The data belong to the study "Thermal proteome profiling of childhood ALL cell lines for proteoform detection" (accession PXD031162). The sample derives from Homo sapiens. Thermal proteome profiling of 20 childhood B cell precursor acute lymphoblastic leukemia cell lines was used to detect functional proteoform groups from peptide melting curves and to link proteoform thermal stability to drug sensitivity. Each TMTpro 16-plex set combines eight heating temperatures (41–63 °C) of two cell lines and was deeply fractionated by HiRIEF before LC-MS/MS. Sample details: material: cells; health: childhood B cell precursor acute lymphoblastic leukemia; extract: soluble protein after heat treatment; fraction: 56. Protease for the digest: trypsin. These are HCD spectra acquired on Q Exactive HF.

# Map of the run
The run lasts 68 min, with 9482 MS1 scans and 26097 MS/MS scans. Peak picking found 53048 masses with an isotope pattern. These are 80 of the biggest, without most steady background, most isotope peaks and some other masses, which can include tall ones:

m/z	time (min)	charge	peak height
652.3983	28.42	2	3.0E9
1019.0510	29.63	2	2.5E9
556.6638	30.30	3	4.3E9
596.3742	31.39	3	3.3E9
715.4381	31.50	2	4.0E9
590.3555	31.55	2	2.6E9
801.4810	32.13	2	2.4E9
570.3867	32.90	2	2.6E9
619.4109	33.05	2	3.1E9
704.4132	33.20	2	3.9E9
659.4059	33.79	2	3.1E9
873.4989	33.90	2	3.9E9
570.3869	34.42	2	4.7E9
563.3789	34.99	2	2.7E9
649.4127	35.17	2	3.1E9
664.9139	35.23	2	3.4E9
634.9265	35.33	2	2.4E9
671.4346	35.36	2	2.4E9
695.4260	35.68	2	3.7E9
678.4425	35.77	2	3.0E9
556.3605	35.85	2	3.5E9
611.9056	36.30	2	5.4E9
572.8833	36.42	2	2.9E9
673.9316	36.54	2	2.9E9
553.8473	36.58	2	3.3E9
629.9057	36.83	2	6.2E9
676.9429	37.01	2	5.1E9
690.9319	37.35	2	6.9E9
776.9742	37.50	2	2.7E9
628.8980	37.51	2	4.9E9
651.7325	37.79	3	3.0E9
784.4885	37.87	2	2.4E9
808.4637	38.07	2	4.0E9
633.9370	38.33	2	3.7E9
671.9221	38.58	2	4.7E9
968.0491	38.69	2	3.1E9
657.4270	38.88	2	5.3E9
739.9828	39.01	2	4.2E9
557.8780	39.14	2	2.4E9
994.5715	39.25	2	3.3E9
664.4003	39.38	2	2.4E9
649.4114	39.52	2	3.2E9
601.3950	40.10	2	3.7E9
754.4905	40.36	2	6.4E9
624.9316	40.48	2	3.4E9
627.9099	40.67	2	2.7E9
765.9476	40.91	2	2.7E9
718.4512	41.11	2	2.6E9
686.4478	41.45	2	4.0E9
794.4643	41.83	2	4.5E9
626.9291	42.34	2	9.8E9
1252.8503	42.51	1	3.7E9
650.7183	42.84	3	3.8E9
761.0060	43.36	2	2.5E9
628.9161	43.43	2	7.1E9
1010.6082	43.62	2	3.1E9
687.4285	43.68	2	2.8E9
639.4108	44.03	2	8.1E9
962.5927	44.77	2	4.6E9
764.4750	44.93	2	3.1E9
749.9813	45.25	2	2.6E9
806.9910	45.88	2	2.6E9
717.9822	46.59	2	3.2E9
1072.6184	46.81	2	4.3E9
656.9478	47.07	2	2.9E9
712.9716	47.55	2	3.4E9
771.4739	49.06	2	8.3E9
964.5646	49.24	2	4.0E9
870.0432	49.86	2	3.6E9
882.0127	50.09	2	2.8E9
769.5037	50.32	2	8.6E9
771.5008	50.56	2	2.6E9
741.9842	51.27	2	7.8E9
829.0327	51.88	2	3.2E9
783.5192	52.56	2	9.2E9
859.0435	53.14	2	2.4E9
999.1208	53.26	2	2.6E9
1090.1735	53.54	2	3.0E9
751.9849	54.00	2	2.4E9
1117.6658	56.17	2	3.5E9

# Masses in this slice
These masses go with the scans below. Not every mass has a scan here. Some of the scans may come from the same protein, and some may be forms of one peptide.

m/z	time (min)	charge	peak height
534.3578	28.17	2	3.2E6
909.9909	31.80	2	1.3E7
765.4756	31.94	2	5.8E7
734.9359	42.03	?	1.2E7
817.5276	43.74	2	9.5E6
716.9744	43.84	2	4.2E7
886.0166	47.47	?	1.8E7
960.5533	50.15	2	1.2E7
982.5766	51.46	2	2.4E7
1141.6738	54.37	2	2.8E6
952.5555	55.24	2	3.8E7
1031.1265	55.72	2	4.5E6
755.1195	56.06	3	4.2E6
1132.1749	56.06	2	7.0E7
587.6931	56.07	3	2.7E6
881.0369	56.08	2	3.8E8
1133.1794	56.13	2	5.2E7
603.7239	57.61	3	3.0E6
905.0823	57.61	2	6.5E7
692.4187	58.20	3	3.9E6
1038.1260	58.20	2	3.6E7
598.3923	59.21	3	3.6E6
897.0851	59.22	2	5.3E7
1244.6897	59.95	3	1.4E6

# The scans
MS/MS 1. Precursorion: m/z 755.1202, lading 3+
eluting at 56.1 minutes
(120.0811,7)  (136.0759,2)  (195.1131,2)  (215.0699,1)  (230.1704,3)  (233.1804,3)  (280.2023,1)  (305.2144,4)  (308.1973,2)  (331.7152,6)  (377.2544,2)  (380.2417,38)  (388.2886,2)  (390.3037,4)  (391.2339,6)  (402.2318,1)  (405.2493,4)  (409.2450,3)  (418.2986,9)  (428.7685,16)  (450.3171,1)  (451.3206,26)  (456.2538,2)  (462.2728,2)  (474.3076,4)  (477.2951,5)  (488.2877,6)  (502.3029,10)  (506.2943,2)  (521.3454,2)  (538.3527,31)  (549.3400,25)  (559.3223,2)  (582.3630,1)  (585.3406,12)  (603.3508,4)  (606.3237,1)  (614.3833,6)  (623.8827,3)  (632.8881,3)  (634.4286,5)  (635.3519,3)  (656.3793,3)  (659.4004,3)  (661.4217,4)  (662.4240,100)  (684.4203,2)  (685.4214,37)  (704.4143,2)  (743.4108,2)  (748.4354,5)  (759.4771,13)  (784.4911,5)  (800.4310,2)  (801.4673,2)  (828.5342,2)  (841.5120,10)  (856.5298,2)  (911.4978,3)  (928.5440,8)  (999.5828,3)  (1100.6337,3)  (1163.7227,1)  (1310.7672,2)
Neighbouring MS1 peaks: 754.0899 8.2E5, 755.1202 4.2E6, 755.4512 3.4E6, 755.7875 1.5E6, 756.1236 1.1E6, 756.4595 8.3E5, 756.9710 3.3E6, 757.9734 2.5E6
Assignment: [TMTpro]-LMLPPPPLTASGVFSK[TMTpro] (99%)
From: DNA ligase 1 (LIG1, P18858)
Fragment assignments: {"immonium F": 120.08, "internal PP": 195.11, "tag ion": 305.21, "internal LPP": 308.20, "a1": 390.30, "internal LPPP": 405.25, "internal PPLT": 409.25, "b1": 418.30, "y1": 451.32, "internal PPPPL": 502.30, "internal PPPLT": 506.29, "a2": 521.35, "y2": 538.35, "b2": 549.34, "internal PPPPLT": 603.35, "a3": 634.43, "b3": 662.42, "y3": 685.42, "y11++": 704.41, "b4": 759.48, "y4": 784.49, "y13++": 801.47, "a5": 828.53, "y5": 841.51, "b5": 856.53, "y6": 928.54, "y7": 999.58, "y8": 1100.63, "b8": 1163.72, "y10": 1310.77}

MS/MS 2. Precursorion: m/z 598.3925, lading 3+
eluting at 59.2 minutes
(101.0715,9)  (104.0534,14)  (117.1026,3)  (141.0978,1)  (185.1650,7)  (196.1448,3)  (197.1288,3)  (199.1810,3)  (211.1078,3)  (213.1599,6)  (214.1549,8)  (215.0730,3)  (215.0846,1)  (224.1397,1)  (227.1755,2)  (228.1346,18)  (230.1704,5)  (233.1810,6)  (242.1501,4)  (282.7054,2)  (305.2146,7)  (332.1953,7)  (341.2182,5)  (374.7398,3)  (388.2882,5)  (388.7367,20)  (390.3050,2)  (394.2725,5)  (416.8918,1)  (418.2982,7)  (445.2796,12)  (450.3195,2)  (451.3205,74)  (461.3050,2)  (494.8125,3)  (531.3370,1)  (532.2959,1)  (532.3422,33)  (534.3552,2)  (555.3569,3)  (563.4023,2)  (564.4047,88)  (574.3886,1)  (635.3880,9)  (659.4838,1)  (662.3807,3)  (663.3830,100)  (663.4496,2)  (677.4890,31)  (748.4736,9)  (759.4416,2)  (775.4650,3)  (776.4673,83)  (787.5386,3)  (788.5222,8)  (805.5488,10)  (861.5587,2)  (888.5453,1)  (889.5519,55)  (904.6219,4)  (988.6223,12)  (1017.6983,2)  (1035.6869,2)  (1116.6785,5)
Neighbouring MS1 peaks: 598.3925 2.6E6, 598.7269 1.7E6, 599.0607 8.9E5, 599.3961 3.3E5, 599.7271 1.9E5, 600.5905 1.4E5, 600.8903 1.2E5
Assignment: [TMTpro]-LNMILVQILK[TMTpro] (99%)
From: Exportin-1 (XPO1, O14980)
Fragment assignments: {"immonium Q": 101.07, "immonium M": 104.05, "internal LV-CO": 185.17, "internal IL-CO": 199.18, "internal LV": 213.16, "internal QI-CO": 214.15, "internal IL": 227.18, "internal VQ": 228.13, "internal QI": 242.15, "y2++": 282.71, "tag ion": 305.21, "internal LVQ": 341.22, "a1": 390.31, "b1": 418.30, "y1": 451.32, "b2": 532.34, "y2": 564.40, "a3": 635.39, "b3": 663.38, "y3": 677.49, "a4": 748.47, "b4-NH3": 759.44, "b4": 776.47, "y4-H2O": 787.54, "y4-NH3": 788.52, "y4": 805.55, "a5": 861.56, "b5": 889.55, "y5": 904.62, "b6": 988.62, "y6": 1017.70, "b7": 1116.68}

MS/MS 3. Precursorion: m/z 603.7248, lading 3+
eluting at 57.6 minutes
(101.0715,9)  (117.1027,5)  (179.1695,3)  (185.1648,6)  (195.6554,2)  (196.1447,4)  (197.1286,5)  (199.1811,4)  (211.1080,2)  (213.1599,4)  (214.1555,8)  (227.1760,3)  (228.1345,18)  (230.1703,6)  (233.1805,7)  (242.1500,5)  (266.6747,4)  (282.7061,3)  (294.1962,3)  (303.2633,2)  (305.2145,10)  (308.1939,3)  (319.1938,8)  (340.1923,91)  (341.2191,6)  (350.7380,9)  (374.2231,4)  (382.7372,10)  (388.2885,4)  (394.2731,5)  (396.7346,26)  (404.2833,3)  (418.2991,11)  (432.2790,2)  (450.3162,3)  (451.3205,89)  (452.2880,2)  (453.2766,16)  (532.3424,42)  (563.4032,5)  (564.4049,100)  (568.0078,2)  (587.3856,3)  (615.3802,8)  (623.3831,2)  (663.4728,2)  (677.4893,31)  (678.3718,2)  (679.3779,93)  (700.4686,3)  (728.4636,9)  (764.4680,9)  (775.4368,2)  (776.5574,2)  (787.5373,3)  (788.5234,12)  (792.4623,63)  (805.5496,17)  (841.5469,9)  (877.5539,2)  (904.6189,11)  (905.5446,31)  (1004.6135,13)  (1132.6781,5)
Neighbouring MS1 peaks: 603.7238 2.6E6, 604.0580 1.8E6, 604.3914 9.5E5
Compared with scan 2, this peptide measures about 16.00 Da heavier. The peaks in common include scan 2's b1, b2, y1, y2, y2++, y3, y4 and y5. Moved by the same mass: scan 2's b3 to 679.38, b4 to 792.46, b5 to 905.54, b6 to 1004.61, b7 to 1132.68.
Assignment: [TMTpro]-LNM[Oxidation]ILVQILK[TMTpro] (99%)
From: Exportin-1 (XPO1, O14980)
Fragment assignments: {"immonium Q": 101.07, "internal LV-CO": 185.16, "internal IL-CO": 199.18, "internal LV": 213.16, "internal QI-CO": 214.16, "internal IL": 227.18, "internal VQ": 228.13, "internal QI": 242.15, "y2++": 282.71, "tag ion": 305.21, "internal LVQ": 341.22, "b1": 418.30, "y1": 451.32, "b2": 532.34, "y2": 564.40, "b3-CH4SO": 615.38, "y3": 677.49, "b3": 679.38, "b4-CH4SO": 728.46, "a4": 764.47, "b4-NH3": 775.44, "y4-H2O": 787.54, "y4-NH3": 788.52, "b4": 792.46, "y4": 805.55, "b5-CH4SO": 841.55, "a5": 877.55, "y5": 904.62, "b5": 905.54, "b6": 1004.61, "b7": 1132.68}

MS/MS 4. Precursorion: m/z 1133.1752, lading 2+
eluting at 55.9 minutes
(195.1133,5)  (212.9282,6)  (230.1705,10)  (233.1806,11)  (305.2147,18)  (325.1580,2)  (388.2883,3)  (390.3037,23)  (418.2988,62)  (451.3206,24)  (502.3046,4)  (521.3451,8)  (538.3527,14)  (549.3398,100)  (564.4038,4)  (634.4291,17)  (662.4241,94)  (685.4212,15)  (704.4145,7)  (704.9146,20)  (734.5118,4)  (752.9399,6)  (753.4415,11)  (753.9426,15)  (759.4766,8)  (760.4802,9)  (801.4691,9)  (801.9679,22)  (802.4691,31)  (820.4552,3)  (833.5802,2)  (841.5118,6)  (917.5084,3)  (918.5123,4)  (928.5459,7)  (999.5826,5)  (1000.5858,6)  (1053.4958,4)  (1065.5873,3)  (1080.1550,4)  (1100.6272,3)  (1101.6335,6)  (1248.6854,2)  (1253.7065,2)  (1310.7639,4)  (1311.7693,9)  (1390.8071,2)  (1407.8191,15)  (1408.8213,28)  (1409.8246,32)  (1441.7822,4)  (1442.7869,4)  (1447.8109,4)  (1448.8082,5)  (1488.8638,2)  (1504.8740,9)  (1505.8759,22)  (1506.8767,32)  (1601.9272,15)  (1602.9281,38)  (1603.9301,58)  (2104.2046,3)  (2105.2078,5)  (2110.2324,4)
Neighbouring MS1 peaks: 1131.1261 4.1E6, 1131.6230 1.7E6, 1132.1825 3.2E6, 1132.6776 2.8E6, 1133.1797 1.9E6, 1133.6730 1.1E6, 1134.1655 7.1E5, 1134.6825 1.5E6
Assignment: [TMTpro]-LMLPPPPLTASGVFSK[TMTpro] isolated at M+2 (99%)
From: DNA ligase 1 (LIG1, P18858)
Fragment assignments: {"internal PP": 195.11, "tag ion": 305.21, "a1": 390.30, "b1": 418.30, "y1": 451.32, "internal PPPPL": 502.30, "a2": 521.35, "y2": 538.35, "b2": 549.34, "a3": 634.43, "b3": 662.42, "y3": 685.42, "y11++": 704.41, "y11++ isotope": 704.91, "y12++": 752.94, "y12++ isotope": 753.44, "y12++ 2nd isotope": 753.94, "b4": 759.48, "b4 isotope": 760.48, "y13++": 801.47, "y13++ isotope": 801.97, "y13++ 2nd isotope": 802.47, "y5": 841.51, "y6": 928.55, "y7": 999.58, "y7 isotope": 1000.59, "y8": 1100.63, "y8 isotope": 1101.63, "y10": 1310.76, "y10 isotope": 1311.77, "y11": 1407.82, "y11 isotope": 1408.82, "y11 2nd isotope": 1409.82, "y12": 1504.87, "y12 isotope": 1505.88, "y12 2nd isotope": 1506.88, "y13": 1601.93, "y13 isotope": 1602.93, "y13 2nd isotope": 1603.93}

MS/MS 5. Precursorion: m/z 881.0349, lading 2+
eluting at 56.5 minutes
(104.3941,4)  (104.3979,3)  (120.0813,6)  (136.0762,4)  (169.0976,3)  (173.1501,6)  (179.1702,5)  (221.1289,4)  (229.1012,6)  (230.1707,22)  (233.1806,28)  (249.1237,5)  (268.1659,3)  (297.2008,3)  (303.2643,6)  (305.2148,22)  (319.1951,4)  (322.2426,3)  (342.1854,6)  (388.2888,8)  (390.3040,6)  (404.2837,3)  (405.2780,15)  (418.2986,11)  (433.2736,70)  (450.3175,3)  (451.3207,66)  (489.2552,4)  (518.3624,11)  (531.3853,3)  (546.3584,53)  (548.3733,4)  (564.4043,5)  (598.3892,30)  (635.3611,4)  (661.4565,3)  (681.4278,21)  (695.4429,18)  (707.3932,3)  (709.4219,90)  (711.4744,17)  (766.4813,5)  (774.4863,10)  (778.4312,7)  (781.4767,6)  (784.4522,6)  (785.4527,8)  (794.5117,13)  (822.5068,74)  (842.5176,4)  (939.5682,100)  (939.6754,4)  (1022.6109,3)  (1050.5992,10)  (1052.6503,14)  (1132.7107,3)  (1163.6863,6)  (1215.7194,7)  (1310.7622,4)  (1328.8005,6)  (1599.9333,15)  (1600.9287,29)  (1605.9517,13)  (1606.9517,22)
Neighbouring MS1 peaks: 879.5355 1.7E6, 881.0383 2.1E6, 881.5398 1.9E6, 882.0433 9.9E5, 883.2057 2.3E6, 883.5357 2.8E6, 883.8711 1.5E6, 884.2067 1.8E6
Assignment: [TMTpro]-QLYLPMLFK[TMTpro] (99%)
From: Exportin-1 (XPO1, O14980)
Fragment assignments: {"immonium F": 120.08, "immonium Y": 136.08, "internal PM": 229.10, "tag ion": 305.21, "internal LPM": 342.19, "a1": 405.28, "b1": 433.27, "y1": 451.32, "internal PMLF": 489.26, "a2": 518.36, "b2": 546.36, "y2": 598.39, "a3": 681.43, "b3": 709.42, "y3": 711.47, "a4": 794.51, "b4": 822.51, "y4": 842.52, "y5": 939.57, "a6": 1022.61, "b6": 1050.60, "y6": 1052.65, "b7": 1163.69, "y7": 1215.72, "b8": 1310.76, "y8": 1328.80}

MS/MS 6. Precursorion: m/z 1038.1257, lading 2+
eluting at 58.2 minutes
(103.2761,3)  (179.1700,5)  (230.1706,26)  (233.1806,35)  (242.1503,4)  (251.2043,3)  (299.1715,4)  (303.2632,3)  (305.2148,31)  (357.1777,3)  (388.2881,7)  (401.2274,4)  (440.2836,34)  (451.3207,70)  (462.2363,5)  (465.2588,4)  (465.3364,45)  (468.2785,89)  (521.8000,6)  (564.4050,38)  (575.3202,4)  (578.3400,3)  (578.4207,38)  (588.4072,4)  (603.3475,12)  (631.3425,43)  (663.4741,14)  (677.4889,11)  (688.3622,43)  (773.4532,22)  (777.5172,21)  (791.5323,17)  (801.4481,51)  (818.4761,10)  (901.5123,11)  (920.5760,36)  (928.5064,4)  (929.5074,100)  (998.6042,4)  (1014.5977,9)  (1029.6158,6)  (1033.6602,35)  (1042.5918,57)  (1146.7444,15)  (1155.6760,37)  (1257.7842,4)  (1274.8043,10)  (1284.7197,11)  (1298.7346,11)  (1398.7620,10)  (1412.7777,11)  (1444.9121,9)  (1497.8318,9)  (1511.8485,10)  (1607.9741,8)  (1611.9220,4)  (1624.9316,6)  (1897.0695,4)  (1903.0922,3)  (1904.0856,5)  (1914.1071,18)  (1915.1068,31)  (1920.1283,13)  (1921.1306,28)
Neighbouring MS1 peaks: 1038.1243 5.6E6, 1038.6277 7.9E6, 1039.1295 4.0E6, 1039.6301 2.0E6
Assignment: [TMTpro]-YYGLQILE[Methyl]NVIK[TMTpro] (85%)
From: Exportin-1 (XPO1, O14980)
Fragment assignments: {"internal LQ": 242.15, "internal GLQ": 299.17, "tag ion": 305.21, "internal E[Methyl]NV": 357.18, "a1": 440.28, "y1": 451.32, "internal YGLQ": 462.24, "b1": 468.28, "y2": 564.41, "a2": 603.35, "b2": 631.34, "y3": 663.47, "b3": 688.36, "a4": 773.45, "y4": 777.52, "b4": 801.45, "a5": 901.51, "y5": 920.58, "b5": 929.51, "a6": 1014.60, "parent-NH3++": 1029.62, "y6": 1033.66, "b6": 1042.59, "y7": 1146.74, "b7": 1155.68, "y8-NH3": 1257.78, "y8": 1274.80, "b8": 1298.73, "b9": 1412.78, "y10": 1444.91, "b10": 1511.85, "y11": 1607.97, "b11": 1624.93}

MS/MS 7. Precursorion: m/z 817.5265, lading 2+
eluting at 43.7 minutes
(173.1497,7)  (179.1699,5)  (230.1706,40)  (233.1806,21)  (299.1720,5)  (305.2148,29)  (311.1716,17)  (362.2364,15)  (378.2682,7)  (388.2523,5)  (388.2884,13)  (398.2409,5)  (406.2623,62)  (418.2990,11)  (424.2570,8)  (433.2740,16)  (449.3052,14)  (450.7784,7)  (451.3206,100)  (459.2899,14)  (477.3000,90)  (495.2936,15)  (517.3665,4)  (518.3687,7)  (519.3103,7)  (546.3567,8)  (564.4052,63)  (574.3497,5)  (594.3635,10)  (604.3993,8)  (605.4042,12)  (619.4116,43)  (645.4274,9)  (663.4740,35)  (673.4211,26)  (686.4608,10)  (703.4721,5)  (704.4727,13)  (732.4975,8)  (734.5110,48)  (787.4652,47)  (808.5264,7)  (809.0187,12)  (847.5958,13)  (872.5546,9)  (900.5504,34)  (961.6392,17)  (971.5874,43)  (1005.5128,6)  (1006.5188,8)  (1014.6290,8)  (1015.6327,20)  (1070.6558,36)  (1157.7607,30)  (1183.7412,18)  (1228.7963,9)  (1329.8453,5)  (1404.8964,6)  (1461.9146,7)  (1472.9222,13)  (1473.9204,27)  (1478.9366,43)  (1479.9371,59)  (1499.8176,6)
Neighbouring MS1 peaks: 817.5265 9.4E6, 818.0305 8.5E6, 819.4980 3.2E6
Assignment: [TMTpro]-TAPVNIAVIK[TMTpro] (99%)
From: Diphosphomevalonate decarboxylase (MVD, P53602)
Fragment assignments: {"internal NIA": 299.17, "tag ion": 305.21, "internal PVN": 311.17, "a1": 378.27, "internal VNIA": 398.24, "b1": 406.26, "internal PVNI": 424.26, "a2": 449.31, "y1": 451.32, "b2-H2O": 459.29, "b2": 477.30, "internal PVNIA": 495.29, "a3": 546.36, "y2": 564.41, "b3": 574.35, "internal PVNIAV": 594.36, "a4": 645.43, "y3": 663.47, "b4": 673.42, "y4": 734.51, "b5": 787.47, "parent-H2O++": 808.53, "parent-NH3++": 809.02, "y5": 847.60, "a6": 872.55, "b6": 900.55, "y6": 961.64, "b7": 971.59, "b8": 1070.66, "y8": 1157.76, "b9": 1183.74, "y9": 1228.80}

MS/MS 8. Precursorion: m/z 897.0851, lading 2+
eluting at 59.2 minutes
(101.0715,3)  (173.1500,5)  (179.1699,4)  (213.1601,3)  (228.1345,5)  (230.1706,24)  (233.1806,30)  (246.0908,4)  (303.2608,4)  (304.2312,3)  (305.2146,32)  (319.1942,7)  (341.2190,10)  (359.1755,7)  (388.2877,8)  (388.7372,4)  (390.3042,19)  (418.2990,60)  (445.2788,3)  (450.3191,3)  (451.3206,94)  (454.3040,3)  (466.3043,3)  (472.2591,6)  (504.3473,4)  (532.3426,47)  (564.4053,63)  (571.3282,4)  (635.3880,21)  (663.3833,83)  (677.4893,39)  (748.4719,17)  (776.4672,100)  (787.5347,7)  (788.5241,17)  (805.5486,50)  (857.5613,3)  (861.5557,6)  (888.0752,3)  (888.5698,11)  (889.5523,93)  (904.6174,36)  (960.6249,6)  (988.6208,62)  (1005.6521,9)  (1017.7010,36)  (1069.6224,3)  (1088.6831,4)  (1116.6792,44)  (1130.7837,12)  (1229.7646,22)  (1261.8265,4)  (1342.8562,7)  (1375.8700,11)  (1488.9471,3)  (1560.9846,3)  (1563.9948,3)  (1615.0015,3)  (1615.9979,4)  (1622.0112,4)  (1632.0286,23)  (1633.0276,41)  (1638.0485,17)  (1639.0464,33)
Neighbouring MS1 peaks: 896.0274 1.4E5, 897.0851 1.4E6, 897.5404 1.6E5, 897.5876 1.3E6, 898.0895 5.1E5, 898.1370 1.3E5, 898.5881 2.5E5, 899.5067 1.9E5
The same neutral mass as scan 2, at another charge and at about the same time. Shared peaks include that scan's b6, b7, y1, y2, y3, y4, y5 and y6.
Assignment: [TMTpro]-LNMILVQILK[TMTpro] (99%)
From: Exportin-1 (XPO1, O14980)
Fragment assignments: {"immonium Q": 101.07, "internal LV": 213.16, "internal VQ": 228.13, "internal NM": 246.09, "tag ion": 305.21, "internal LVQ": 341.22, "internal NMI": 359.18, "a1": 390.30, "b1": 418.30, "y1": 451.32, "internal ILVQ": 454.30, "internal NMIL": 472.26, "a2": 504.35, "b2": 532.34, "y2": 564.41, "a3": 635.39, "b3": 663.38, "y3": 677.49, "a4": 748.47, "b4": 776.47, "y4-H2O": 787.53, "y4-NH3": 788.52, "y4": 805.55, "a5": 861.56, "parent-H2O++": 888.08, "parent-NH3++": 888.57, "b5": 889.55, "y5": 904.62, "a6": 960.62, "b6": 988.62, "y6": 1017.70, "a7": 1088.68, "b7": 1116.68, "y7": 1130.78, "b8": 1229.76, "y8": 1261.83, "b9": 1342.86, "y9": 1375.87}

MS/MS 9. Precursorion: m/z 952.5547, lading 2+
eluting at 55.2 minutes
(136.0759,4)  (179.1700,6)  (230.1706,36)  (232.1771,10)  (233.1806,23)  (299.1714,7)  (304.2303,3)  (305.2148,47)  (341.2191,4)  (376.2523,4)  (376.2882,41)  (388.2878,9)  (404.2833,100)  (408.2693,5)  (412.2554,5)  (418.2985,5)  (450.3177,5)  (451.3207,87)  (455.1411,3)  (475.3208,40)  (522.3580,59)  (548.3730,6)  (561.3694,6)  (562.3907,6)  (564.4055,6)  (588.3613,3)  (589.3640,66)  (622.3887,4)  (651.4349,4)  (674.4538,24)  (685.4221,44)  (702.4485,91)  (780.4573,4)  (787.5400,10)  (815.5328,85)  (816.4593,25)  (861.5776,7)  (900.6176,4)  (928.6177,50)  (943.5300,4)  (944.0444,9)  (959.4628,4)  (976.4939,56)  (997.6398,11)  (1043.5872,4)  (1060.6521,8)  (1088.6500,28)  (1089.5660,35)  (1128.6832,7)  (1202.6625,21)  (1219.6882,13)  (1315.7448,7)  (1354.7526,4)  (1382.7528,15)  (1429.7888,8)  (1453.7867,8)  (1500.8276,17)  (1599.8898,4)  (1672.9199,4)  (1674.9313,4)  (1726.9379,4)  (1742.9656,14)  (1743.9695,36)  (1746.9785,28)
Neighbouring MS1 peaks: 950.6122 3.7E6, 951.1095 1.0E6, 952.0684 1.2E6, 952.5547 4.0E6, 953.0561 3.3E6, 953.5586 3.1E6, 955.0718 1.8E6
Assignment: [TMTpro]-VANLLLC[Carbamidomethyl]MYAK[TMTpro] (99%)
From: Ragulator complex protein LAMTOR2 (LAMTOR2, Q9Y2Q5)
Fragment assignments: {"immonium Y": 136.08, "internal ANL": 299.17, "tag ion": 305.21, "internal NLL": 341.22, "a1": 376.29, "b1": 404.28, "internal ANLL": 412.26, "y1": 451.32, "internal C[Carbamidomethyl]MY": 455.14, "b2": 475.32, "y2": 522.36, "a3": 561.37, "b3": 589.36, "a4": 674.45, "y3": 685.42, "b4": 702.45, "a5": 787.54, "b5": 815.53, "y4": 816.46, "a6": 900.62, "b6": 928.62, "parent-NH3++": 944.04, "y5-NH3": 959.46, "y5": 976.49, "a7": 1060.65, "b7": 1088.65, "y7": 1202.66, "b8": 1219.69, "y8": 1315.74, "a9": 1354.75, "b9": 1382.75, "y9": 1429.79, "b10": 1453.79, "y10": 1500.83}

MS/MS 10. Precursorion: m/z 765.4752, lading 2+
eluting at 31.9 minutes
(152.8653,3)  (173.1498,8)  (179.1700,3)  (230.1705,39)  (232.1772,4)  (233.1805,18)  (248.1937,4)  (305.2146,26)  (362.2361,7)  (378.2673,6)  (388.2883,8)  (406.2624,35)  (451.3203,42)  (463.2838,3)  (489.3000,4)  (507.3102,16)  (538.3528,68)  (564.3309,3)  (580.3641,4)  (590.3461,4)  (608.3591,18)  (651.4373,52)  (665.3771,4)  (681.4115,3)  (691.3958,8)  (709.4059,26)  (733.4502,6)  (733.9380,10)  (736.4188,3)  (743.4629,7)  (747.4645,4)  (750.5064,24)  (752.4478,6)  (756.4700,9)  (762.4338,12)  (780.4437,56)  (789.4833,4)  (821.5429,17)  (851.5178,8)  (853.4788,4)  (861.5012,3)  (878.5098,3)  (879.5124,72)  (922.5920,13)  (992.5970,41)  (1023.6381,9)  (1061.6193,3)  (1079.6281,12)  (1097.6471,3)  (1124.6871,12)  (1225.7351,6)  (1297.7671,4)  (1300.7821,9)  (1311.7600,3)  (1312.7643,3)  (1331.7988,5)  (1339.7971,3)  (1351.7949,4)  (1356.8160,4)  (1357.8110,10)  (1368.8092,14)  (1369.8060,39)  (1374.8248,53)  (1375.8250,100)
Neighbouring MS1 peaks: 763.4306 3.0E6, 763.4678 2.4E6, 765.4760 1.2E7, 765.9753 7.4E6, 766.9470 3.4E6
Assignment: [TMTpro]-TTTTAVISK[TMTpro] (99%)
From: Diphosphomevalonate decarboxylase (MVD, P53602)
Fragment assignments: {"tag ion": 305.21, "a1": 378.27, "b1": 406.26, "y1": 451.32, "b2-H2O": 489.30, "b2": 507.31, "y2": 538.35, "a3": 580.36, "b3-H2O": 590.35, "b3": 608.36, "y3": 651.44, "a4": 681.41, "b4-H2O": 691.40, "b4": 709.41, "y4": 750.51, "a5": 752.45, "parent-H2O++": 756.47, "b5-H2O": 762.43, "b5": 780.44, "y5": 821.54, "a6": 851.52, "b6-H2O": 861.50, "b6": 879.51, "y6": 922.59, "b7": 992.60, "y7": 1023.64, "b8-H2O": 1061.62, "b8": 1079.63, "y8": 1124.69}

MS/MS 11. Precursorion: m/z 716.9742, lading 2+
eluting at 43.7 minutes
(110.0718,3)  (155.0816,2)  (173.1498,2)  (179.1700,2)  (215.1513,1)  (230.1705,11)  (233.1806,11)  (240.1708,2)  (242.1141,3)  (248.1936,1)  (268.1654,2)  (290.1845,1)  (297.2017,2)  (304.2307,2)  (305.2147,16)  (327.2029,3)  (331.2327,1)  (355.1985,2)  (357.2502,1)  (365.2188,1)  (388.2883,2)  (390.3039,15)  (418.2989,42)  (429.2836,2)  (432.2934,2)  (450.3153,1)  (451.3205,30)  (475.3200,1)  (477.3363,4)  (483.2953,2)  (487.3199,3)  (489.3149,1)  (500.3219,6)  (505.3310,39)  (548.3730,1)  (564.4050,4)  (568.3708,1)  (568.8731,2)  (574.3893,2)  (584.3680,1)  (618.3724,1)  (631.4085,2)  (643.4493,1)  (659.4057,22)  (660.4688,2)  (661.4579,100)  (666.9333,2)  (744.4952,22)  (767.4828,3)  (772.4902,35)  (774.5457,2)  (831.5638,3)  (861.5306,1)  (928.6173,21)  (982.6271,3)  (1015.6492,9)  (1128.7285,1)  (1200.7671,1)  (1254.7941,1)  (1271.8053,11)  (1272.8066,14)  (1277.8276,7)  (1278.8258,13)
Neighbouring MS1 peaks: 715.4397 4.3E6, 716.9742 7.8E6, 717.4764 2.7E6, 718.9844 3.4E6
Assignment: [TMTpro]-LSPGIPLK[TMTpro] (99%)
From: DNA ligase 1 (LIG1, P18858)
Fragment assignments: {"internal PG": 155.08, "internal SPG": 242.11, "internal PGI": 268.17, "tag ion": 305.21, "internal SPGI": 355.20, "internal PGIP": 365.22, "a1": 390.30, "b1": 418.30, "y1": 451.32, "a2": 477.34, "b2-H2O": 487.32, "b2": 505.33, "y2": 564.41, "a3": 574.39, "b3-H2O": 584.37, "a4": 631.41, "y3-H2O": 643.45, "b4": 659.41, "y3": 661.46, "a5": 744.50, "b5": 772.49, "y4": 774.55, "y5": 831.56, "y6": 928.62, "b7": 982.63, "y7": 1015.65}

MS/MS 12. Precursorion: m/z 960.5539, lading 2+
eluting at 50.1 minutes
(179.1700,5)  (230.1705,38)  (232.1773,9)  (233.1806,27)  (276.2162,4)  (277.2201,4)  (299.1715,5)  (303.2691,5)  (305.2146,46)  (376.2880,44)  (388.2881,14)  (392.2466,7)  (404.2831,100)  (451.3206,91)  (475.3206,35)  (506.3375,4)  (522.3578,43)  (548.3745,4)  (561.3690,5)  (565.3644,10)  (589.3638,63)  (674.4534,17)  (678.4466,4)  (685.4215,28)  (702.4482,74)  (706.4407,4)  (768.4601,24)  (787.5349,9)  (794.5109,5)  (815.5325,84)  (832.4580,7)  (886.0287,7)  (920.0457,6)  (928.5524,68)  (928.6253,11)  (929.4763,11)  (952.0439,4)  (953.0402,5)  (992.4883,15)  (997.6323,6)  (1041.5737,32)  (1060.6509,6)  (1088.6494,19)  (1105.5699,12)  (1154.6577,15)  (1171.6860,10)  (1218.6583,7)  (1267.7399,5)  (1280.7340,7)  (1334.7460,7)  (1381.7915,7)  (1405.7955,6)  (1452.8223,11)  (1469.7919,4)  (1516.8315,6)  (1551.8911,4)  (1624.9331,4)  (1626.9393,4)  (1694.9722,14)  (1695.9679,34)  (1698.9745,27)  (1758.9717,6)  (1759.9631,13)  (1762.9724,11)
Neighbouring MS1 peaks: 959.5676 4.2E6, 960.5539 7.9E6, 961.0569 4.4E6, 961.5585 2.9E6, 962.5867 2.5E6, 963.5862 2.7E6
Compared with scan 9, this peptide measures about 16.00 Da heavier. Recurring here: that scan's b3, b4, b5, b6, b7, y1, y2 and y3. Shifted by that mass: scan 9's b10 to 1469.79, y4 to 832.46, y5 to 992.49, y7 to 1218.66, y10 to 1516.83.
Assignment: [TMTpro]-VANLLLC[Carbamidomethyl]M[Oxidation]YAK[TMTpro] (99%)
From: Ragulator complex protein LAMTOR2 (LAMTOR2, Q9Y2Q5)
Fragment assignments: {"internal ANL": 299.17, "tag ion": 305.21, "a1": 376.29, "b1": 404.28, "y1": 451.32, "b2": 475.32, "y2": 522.36, "a3": 561.37, "b3": 589.36, "a4": 674.45, "y3": 685.42, "b4": 702.45, "y4-CH4SO": 768.46, "a5": 787.53, "b5": 815.53, "y4": 832.46, "parent-CH4SO++": 928.55, "b6": 928.63, "parent-NH3++": 952.04, "y5": 992.49, "y6-CH4SO": 1041.57, "a7": 1060.65, "b7": 1088.65, "y6": 1105.57, "y7-CH4SO": 1154.66, "b8-CH4SO": 1171.69, "y7": 1218.66, "y8-CH4SO": 1267.74, "b9-CH4SO": 1334.75, "y9-CH4SO": 1381.79, "y10-CH4SO": 1452.82, "b10": 1469.79, "y10": 1516.83}

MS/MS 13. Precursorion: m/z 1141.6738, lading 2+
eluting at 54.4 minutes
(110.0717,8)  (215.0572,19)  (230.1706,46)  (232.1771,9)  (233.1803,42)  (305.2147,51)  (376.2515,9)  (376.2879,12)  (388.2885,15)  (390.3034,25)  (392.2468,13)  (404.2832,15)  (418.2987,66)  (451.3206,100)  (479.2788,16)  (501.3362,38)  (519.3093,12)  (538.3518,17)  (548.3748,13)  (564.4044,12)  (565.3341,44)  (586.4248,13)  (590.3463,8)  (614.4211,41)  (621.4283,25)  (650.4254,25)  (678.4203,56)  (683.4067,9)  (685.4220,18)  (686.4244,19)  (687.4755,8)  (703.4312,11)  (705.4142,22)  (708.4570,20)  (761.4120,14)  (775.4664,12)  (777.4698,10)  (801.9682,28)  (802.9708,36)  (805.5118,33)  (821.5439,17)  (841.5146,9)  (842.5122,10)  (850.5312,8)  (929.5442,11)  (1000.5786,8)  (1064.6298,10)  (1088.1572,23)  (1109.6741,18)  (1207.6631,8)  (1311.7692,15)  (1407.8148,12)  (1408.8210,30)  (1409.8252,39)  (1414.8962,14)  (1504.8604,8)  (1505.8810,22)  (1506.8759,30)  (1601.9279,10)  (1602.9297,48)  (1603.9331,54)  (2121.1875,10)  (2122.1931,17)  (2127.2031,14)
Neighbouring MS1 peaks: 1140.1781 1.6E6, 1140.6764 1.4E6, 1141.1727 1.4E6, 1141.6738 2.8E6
Assignment: [TMTpro]-LM[Oxidation]LPPPPLTASGVFSK[TMTpro] isolated at M+3 (99%)
From: DNA ligase 1 (LIG1, P18858)
Fragment assignments: {"tag ion": 305.21, "a1": 390.30, "b1": 418.30, "y1": 451.32, "b2-CH4SO": 501.34, "y2": 538.35, "b2": 565.33, "b3-CH4SO": 614.42, "a3": 650.43, "b3": 678.42, "y3": 685.42, "y3 isotope": 686.42, "b4": 775.47, "y5": 841.51, "y5 isotope": 842.51, "y11": 1407.81, "y11 isotope": 1408.82, "y11 2nd isotope": 1409.83, "y12": 1504.86, "y13": 1601.93, "y13 isotope": 1602.93, "y13 2nd isotope": 1603.93}

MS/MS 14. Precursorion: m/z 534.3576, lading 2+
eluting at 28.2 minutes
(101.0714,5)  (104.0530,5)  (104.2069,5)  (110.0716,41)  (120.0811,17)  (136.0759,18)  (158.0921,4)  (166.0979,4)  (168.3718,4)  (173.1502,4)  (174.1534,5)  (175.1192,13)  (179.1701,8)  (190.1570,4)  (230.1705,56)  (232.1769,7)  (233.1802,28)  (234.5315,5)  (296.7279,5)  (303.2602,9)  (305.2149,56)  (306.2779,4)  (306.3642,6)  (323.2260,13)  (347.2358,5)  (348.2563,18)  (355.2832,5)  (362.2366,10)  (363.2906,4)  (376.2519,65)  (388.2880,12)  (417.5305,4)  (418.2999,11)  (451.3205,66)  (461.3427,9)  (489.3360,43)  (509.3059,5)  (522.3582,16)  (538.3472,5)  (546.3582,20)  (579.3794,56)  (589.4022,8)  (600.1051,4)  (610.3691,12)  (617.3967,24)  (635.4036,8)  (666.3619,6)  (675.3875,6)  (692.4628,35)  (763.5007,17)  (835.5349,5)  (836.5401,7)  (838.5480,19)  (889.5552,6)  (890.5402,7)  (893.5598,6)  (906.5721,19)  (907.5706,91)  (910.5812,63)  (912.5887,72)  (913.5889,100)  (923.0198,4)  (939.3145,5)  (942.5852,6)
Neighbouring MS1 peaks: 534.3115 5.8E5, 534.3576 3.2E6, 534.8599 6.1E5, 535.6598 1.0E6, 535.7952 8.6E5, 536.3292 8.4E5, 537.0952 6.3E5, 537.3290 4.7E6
Assignment: unidentified

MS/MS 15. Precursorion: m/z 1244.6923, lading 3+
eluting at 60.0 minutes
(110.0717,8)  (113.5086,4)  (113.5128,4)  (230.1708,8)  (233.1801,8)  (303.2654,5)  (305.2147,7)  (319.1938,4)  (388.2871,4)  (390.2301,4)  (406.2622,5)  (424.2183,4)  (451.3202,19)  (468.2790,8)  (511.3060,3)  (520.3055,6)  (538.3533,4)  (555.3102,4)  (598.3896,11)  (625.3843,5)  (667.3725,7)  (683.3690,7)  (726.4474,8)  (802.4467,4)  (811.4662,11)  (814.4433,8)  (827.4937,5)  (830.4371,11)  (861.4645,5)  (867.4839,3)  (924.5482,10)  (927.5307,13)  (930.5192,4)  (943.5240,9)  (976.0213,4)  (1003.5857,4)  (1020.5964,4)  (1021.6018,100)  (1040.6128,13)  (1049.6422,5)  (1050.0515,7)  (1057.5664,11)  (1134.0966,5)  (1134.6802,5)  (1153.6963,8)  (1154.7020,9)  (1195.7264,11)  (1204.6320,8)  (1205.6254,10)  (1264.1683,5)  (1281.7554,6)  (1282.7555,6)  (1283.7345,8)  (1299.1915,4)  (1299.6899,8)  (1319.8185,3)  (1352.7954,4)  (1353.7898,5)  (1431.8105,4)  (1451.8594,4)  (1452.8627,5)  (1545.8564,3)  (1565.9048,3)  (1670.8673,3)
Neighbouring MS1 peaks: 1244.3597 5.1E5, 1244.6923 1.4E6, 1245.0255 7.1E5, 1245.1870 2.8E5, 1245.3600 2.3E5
Assignment: [TMTpro]-TNFFLLLQAVNSHC[Carbamidomethyl]FPAFLAIPPTQFK[TMTpro] isolated at M+2 (98%)
From: Exportin-1 (XPO1, O14980)
Fragment assignments: {"immonium H": 110.07, "tag ion": 305.21, "b1": 406.26, "internal PPTQ": 424.22, "y1": 451.32, "y6++": 511.31, "b2": 520.31, "y2": 598.39, "b3": 667.37, "y3": 726.45, "b4": 814.44, "y4": 827.49, "y5": 924.55, "b5": 927.53, "y6-H2O": 1003.59, "y6": 1021.60, "b6": 1040.61, "y7": 1134.68, "b7": 1153.70, "b7 isotope": 1154.70, "b8": 1281.76, "b8 isotope": 1282.76, "b9": 1352.80, "b9 isotope": 1353.79, "b10": 1451.86, "b10 isotope": 1452.86, "b11": 1565.90}

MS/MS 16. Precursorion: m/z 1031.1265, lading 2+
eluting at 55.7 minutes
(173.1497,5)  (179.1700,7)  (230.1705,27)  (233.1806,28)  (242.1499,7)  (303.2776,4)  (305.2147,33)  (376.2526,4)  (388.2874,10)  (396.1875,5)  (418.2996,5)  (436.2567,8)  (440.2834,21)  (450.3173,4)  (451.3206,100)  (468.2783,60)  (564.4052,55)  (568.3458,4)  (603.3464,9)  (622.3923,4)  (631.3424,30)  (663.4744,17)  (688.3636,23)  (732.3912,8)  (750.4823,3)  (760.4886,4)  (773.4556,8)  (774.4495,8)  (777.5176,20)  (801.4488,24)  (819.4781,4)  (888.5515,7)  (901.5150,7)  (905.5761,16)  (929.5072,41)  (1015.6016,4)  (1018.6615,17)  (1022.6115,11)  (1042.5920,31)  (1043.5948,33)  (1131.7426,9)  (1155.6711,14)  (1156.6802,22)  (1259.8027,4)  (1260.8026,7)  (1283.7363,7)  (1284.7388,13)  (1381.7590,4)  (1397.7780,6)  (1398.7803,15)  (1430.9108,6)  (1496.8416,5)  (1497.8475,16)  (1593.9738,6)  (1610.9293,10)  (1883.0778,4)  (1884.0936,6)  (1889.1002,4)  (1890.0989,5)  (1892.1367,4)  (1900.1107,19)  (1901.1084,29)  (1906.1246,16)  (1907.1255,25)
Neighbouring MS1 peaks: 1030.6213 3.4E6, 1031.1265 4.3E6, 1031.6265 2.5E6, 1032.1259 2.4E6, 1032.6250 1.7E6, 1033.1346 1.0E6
Relative to scan 6, the neutral mass is about 14.00 Da lighter. The peaks in common include scan 6's b4, b5, b6, b7, y1, y2, y3 and y4. Shifted by that mass: scan 6's b11 to 1610.93.
Assignment: [TMTpro]-YYGLQILENVIK[TMTpro] (90%)
From: Exportin-1 (XPO1, O14980)
Fragment assignments: {"internal LQ": 242.15, "tag ion": 305.21, "a1": 440.28, "y1": 451.32, "b1": 468.28, "y2": 564.41, "a2": 603.35, "b2": 631.34, "y3": 663.47, "b3": 688.36, "y4-NH3": 760.49, "a4": 773.46, "y4": 777.52, "b4": 801.45, "y5-H2O": 888.55, "a5": 901.52, "b5": 929.51, "parent-NH3++": 1022.61, "b6": 1042.59, "b6 isotope": 1043.59, "b7": 1155.67, "b11": 1610.93}

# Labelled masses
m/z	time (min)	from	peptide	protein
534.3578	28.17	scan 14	unknown	-
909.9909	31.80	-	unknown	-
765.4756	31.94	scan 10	[TMTpro]-TTTTAVISK[TMTpro]	MVD
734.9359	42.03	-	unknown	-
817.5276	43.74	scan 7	[TMTpro]-TAPVNIAVIK[TMTpro]	MVD
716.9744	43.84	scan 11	[TMTpro]-LSPGIPLK[TMTpro]	LIG1
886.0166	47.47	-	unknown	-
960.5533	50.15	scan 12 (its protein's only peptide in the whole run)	[TMTpro]-VANLLLC[Carbamidomethyl]M[Oxidation]YAK[TMTpro]	LAMTOR2 (rests on one peptide)
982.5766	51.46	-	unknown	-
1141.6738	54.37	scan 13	[TMTpro]-LM[Oxidation]LPPPPLTASGVFSK[TMTpro] isolated at M+3	LIG1
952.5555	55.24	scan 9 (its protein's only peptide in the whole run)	[TMTpro]-VANLLLC[Carbamidomethyl]MYAK[TMTpro]	LAMTOR2 (rests on one peptide)
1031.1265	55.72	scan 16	[TMTpro]-YYGLQILENVIK[TMTpro]	XPO1
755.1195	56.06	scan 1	[TMTpro]-LMLPPPPLTASGVFSK[TMTpro]	LIG1
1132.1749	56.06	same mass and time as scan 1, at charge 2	[TMTpro]-LMLPPPPLTASGVFSK[TMTpro]	LIG1
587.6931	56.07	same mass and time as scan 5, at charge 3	[TMTpro]-QLYLPMLFK[TMTpro]	XPO1
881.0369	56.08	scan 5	[TMTpro]-QLYLPMLFK[TMTpro]	XPO1
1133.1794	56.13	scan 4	[TMTpro]-LMLPPPPLTASGVFSK[TMTpro] isolated at M+2	LIG1
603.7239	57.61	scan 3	[TMTpro]-LNM[Oxidation]ILVQILK[TMTpro]	XPO1
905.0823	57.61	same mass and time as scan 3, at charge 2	[TMTpro]-LNM[Oxidation]ILVQILK[TMTpro]	XPO1
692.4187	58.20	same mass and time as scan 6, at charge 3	[TMTpro]-YYGLQILE[Methyl]NVIK[TMTpro]	XPO1
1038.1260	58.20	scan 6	[TMTpro]-YYGLQILE[Methyl]NVIK[TMTpro]	XPO1
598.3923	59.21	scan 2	[TMTpro]-LNMILVQILK[TMTpro]	XPO1
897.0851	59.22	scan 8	[TMTpro]-LNMILVQILK[TMTpro]	XPO1
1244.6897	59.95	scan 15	[TMTpro]-TNFFLLLQAVNSHC[Carbamidomethyl]FPAFLAIPPTQFK[TMTpro] isolated at M+2	XPO1

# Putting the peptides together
- Scans 1, 4, 11 and 13: 2 peptides of DNA ligase 1 (LIG1, P18858). These scans cover residues 392-407 and 534-541 of its 919 residues.
- Scans 2, 3, 5, 6, 8, 15 and 16: 4 peptides of Exportin-1 (XPO1, O14980). These scans cover residues 77-88, 130-139, 407-415 and 846-872 of its 1071 residues.
- Scans 7 and 10: 2 peptides of Diphosphomevalonate decarboxylase (MVD, P53602). These scans cover residues 13-22 and 50-58 of its 400 residues.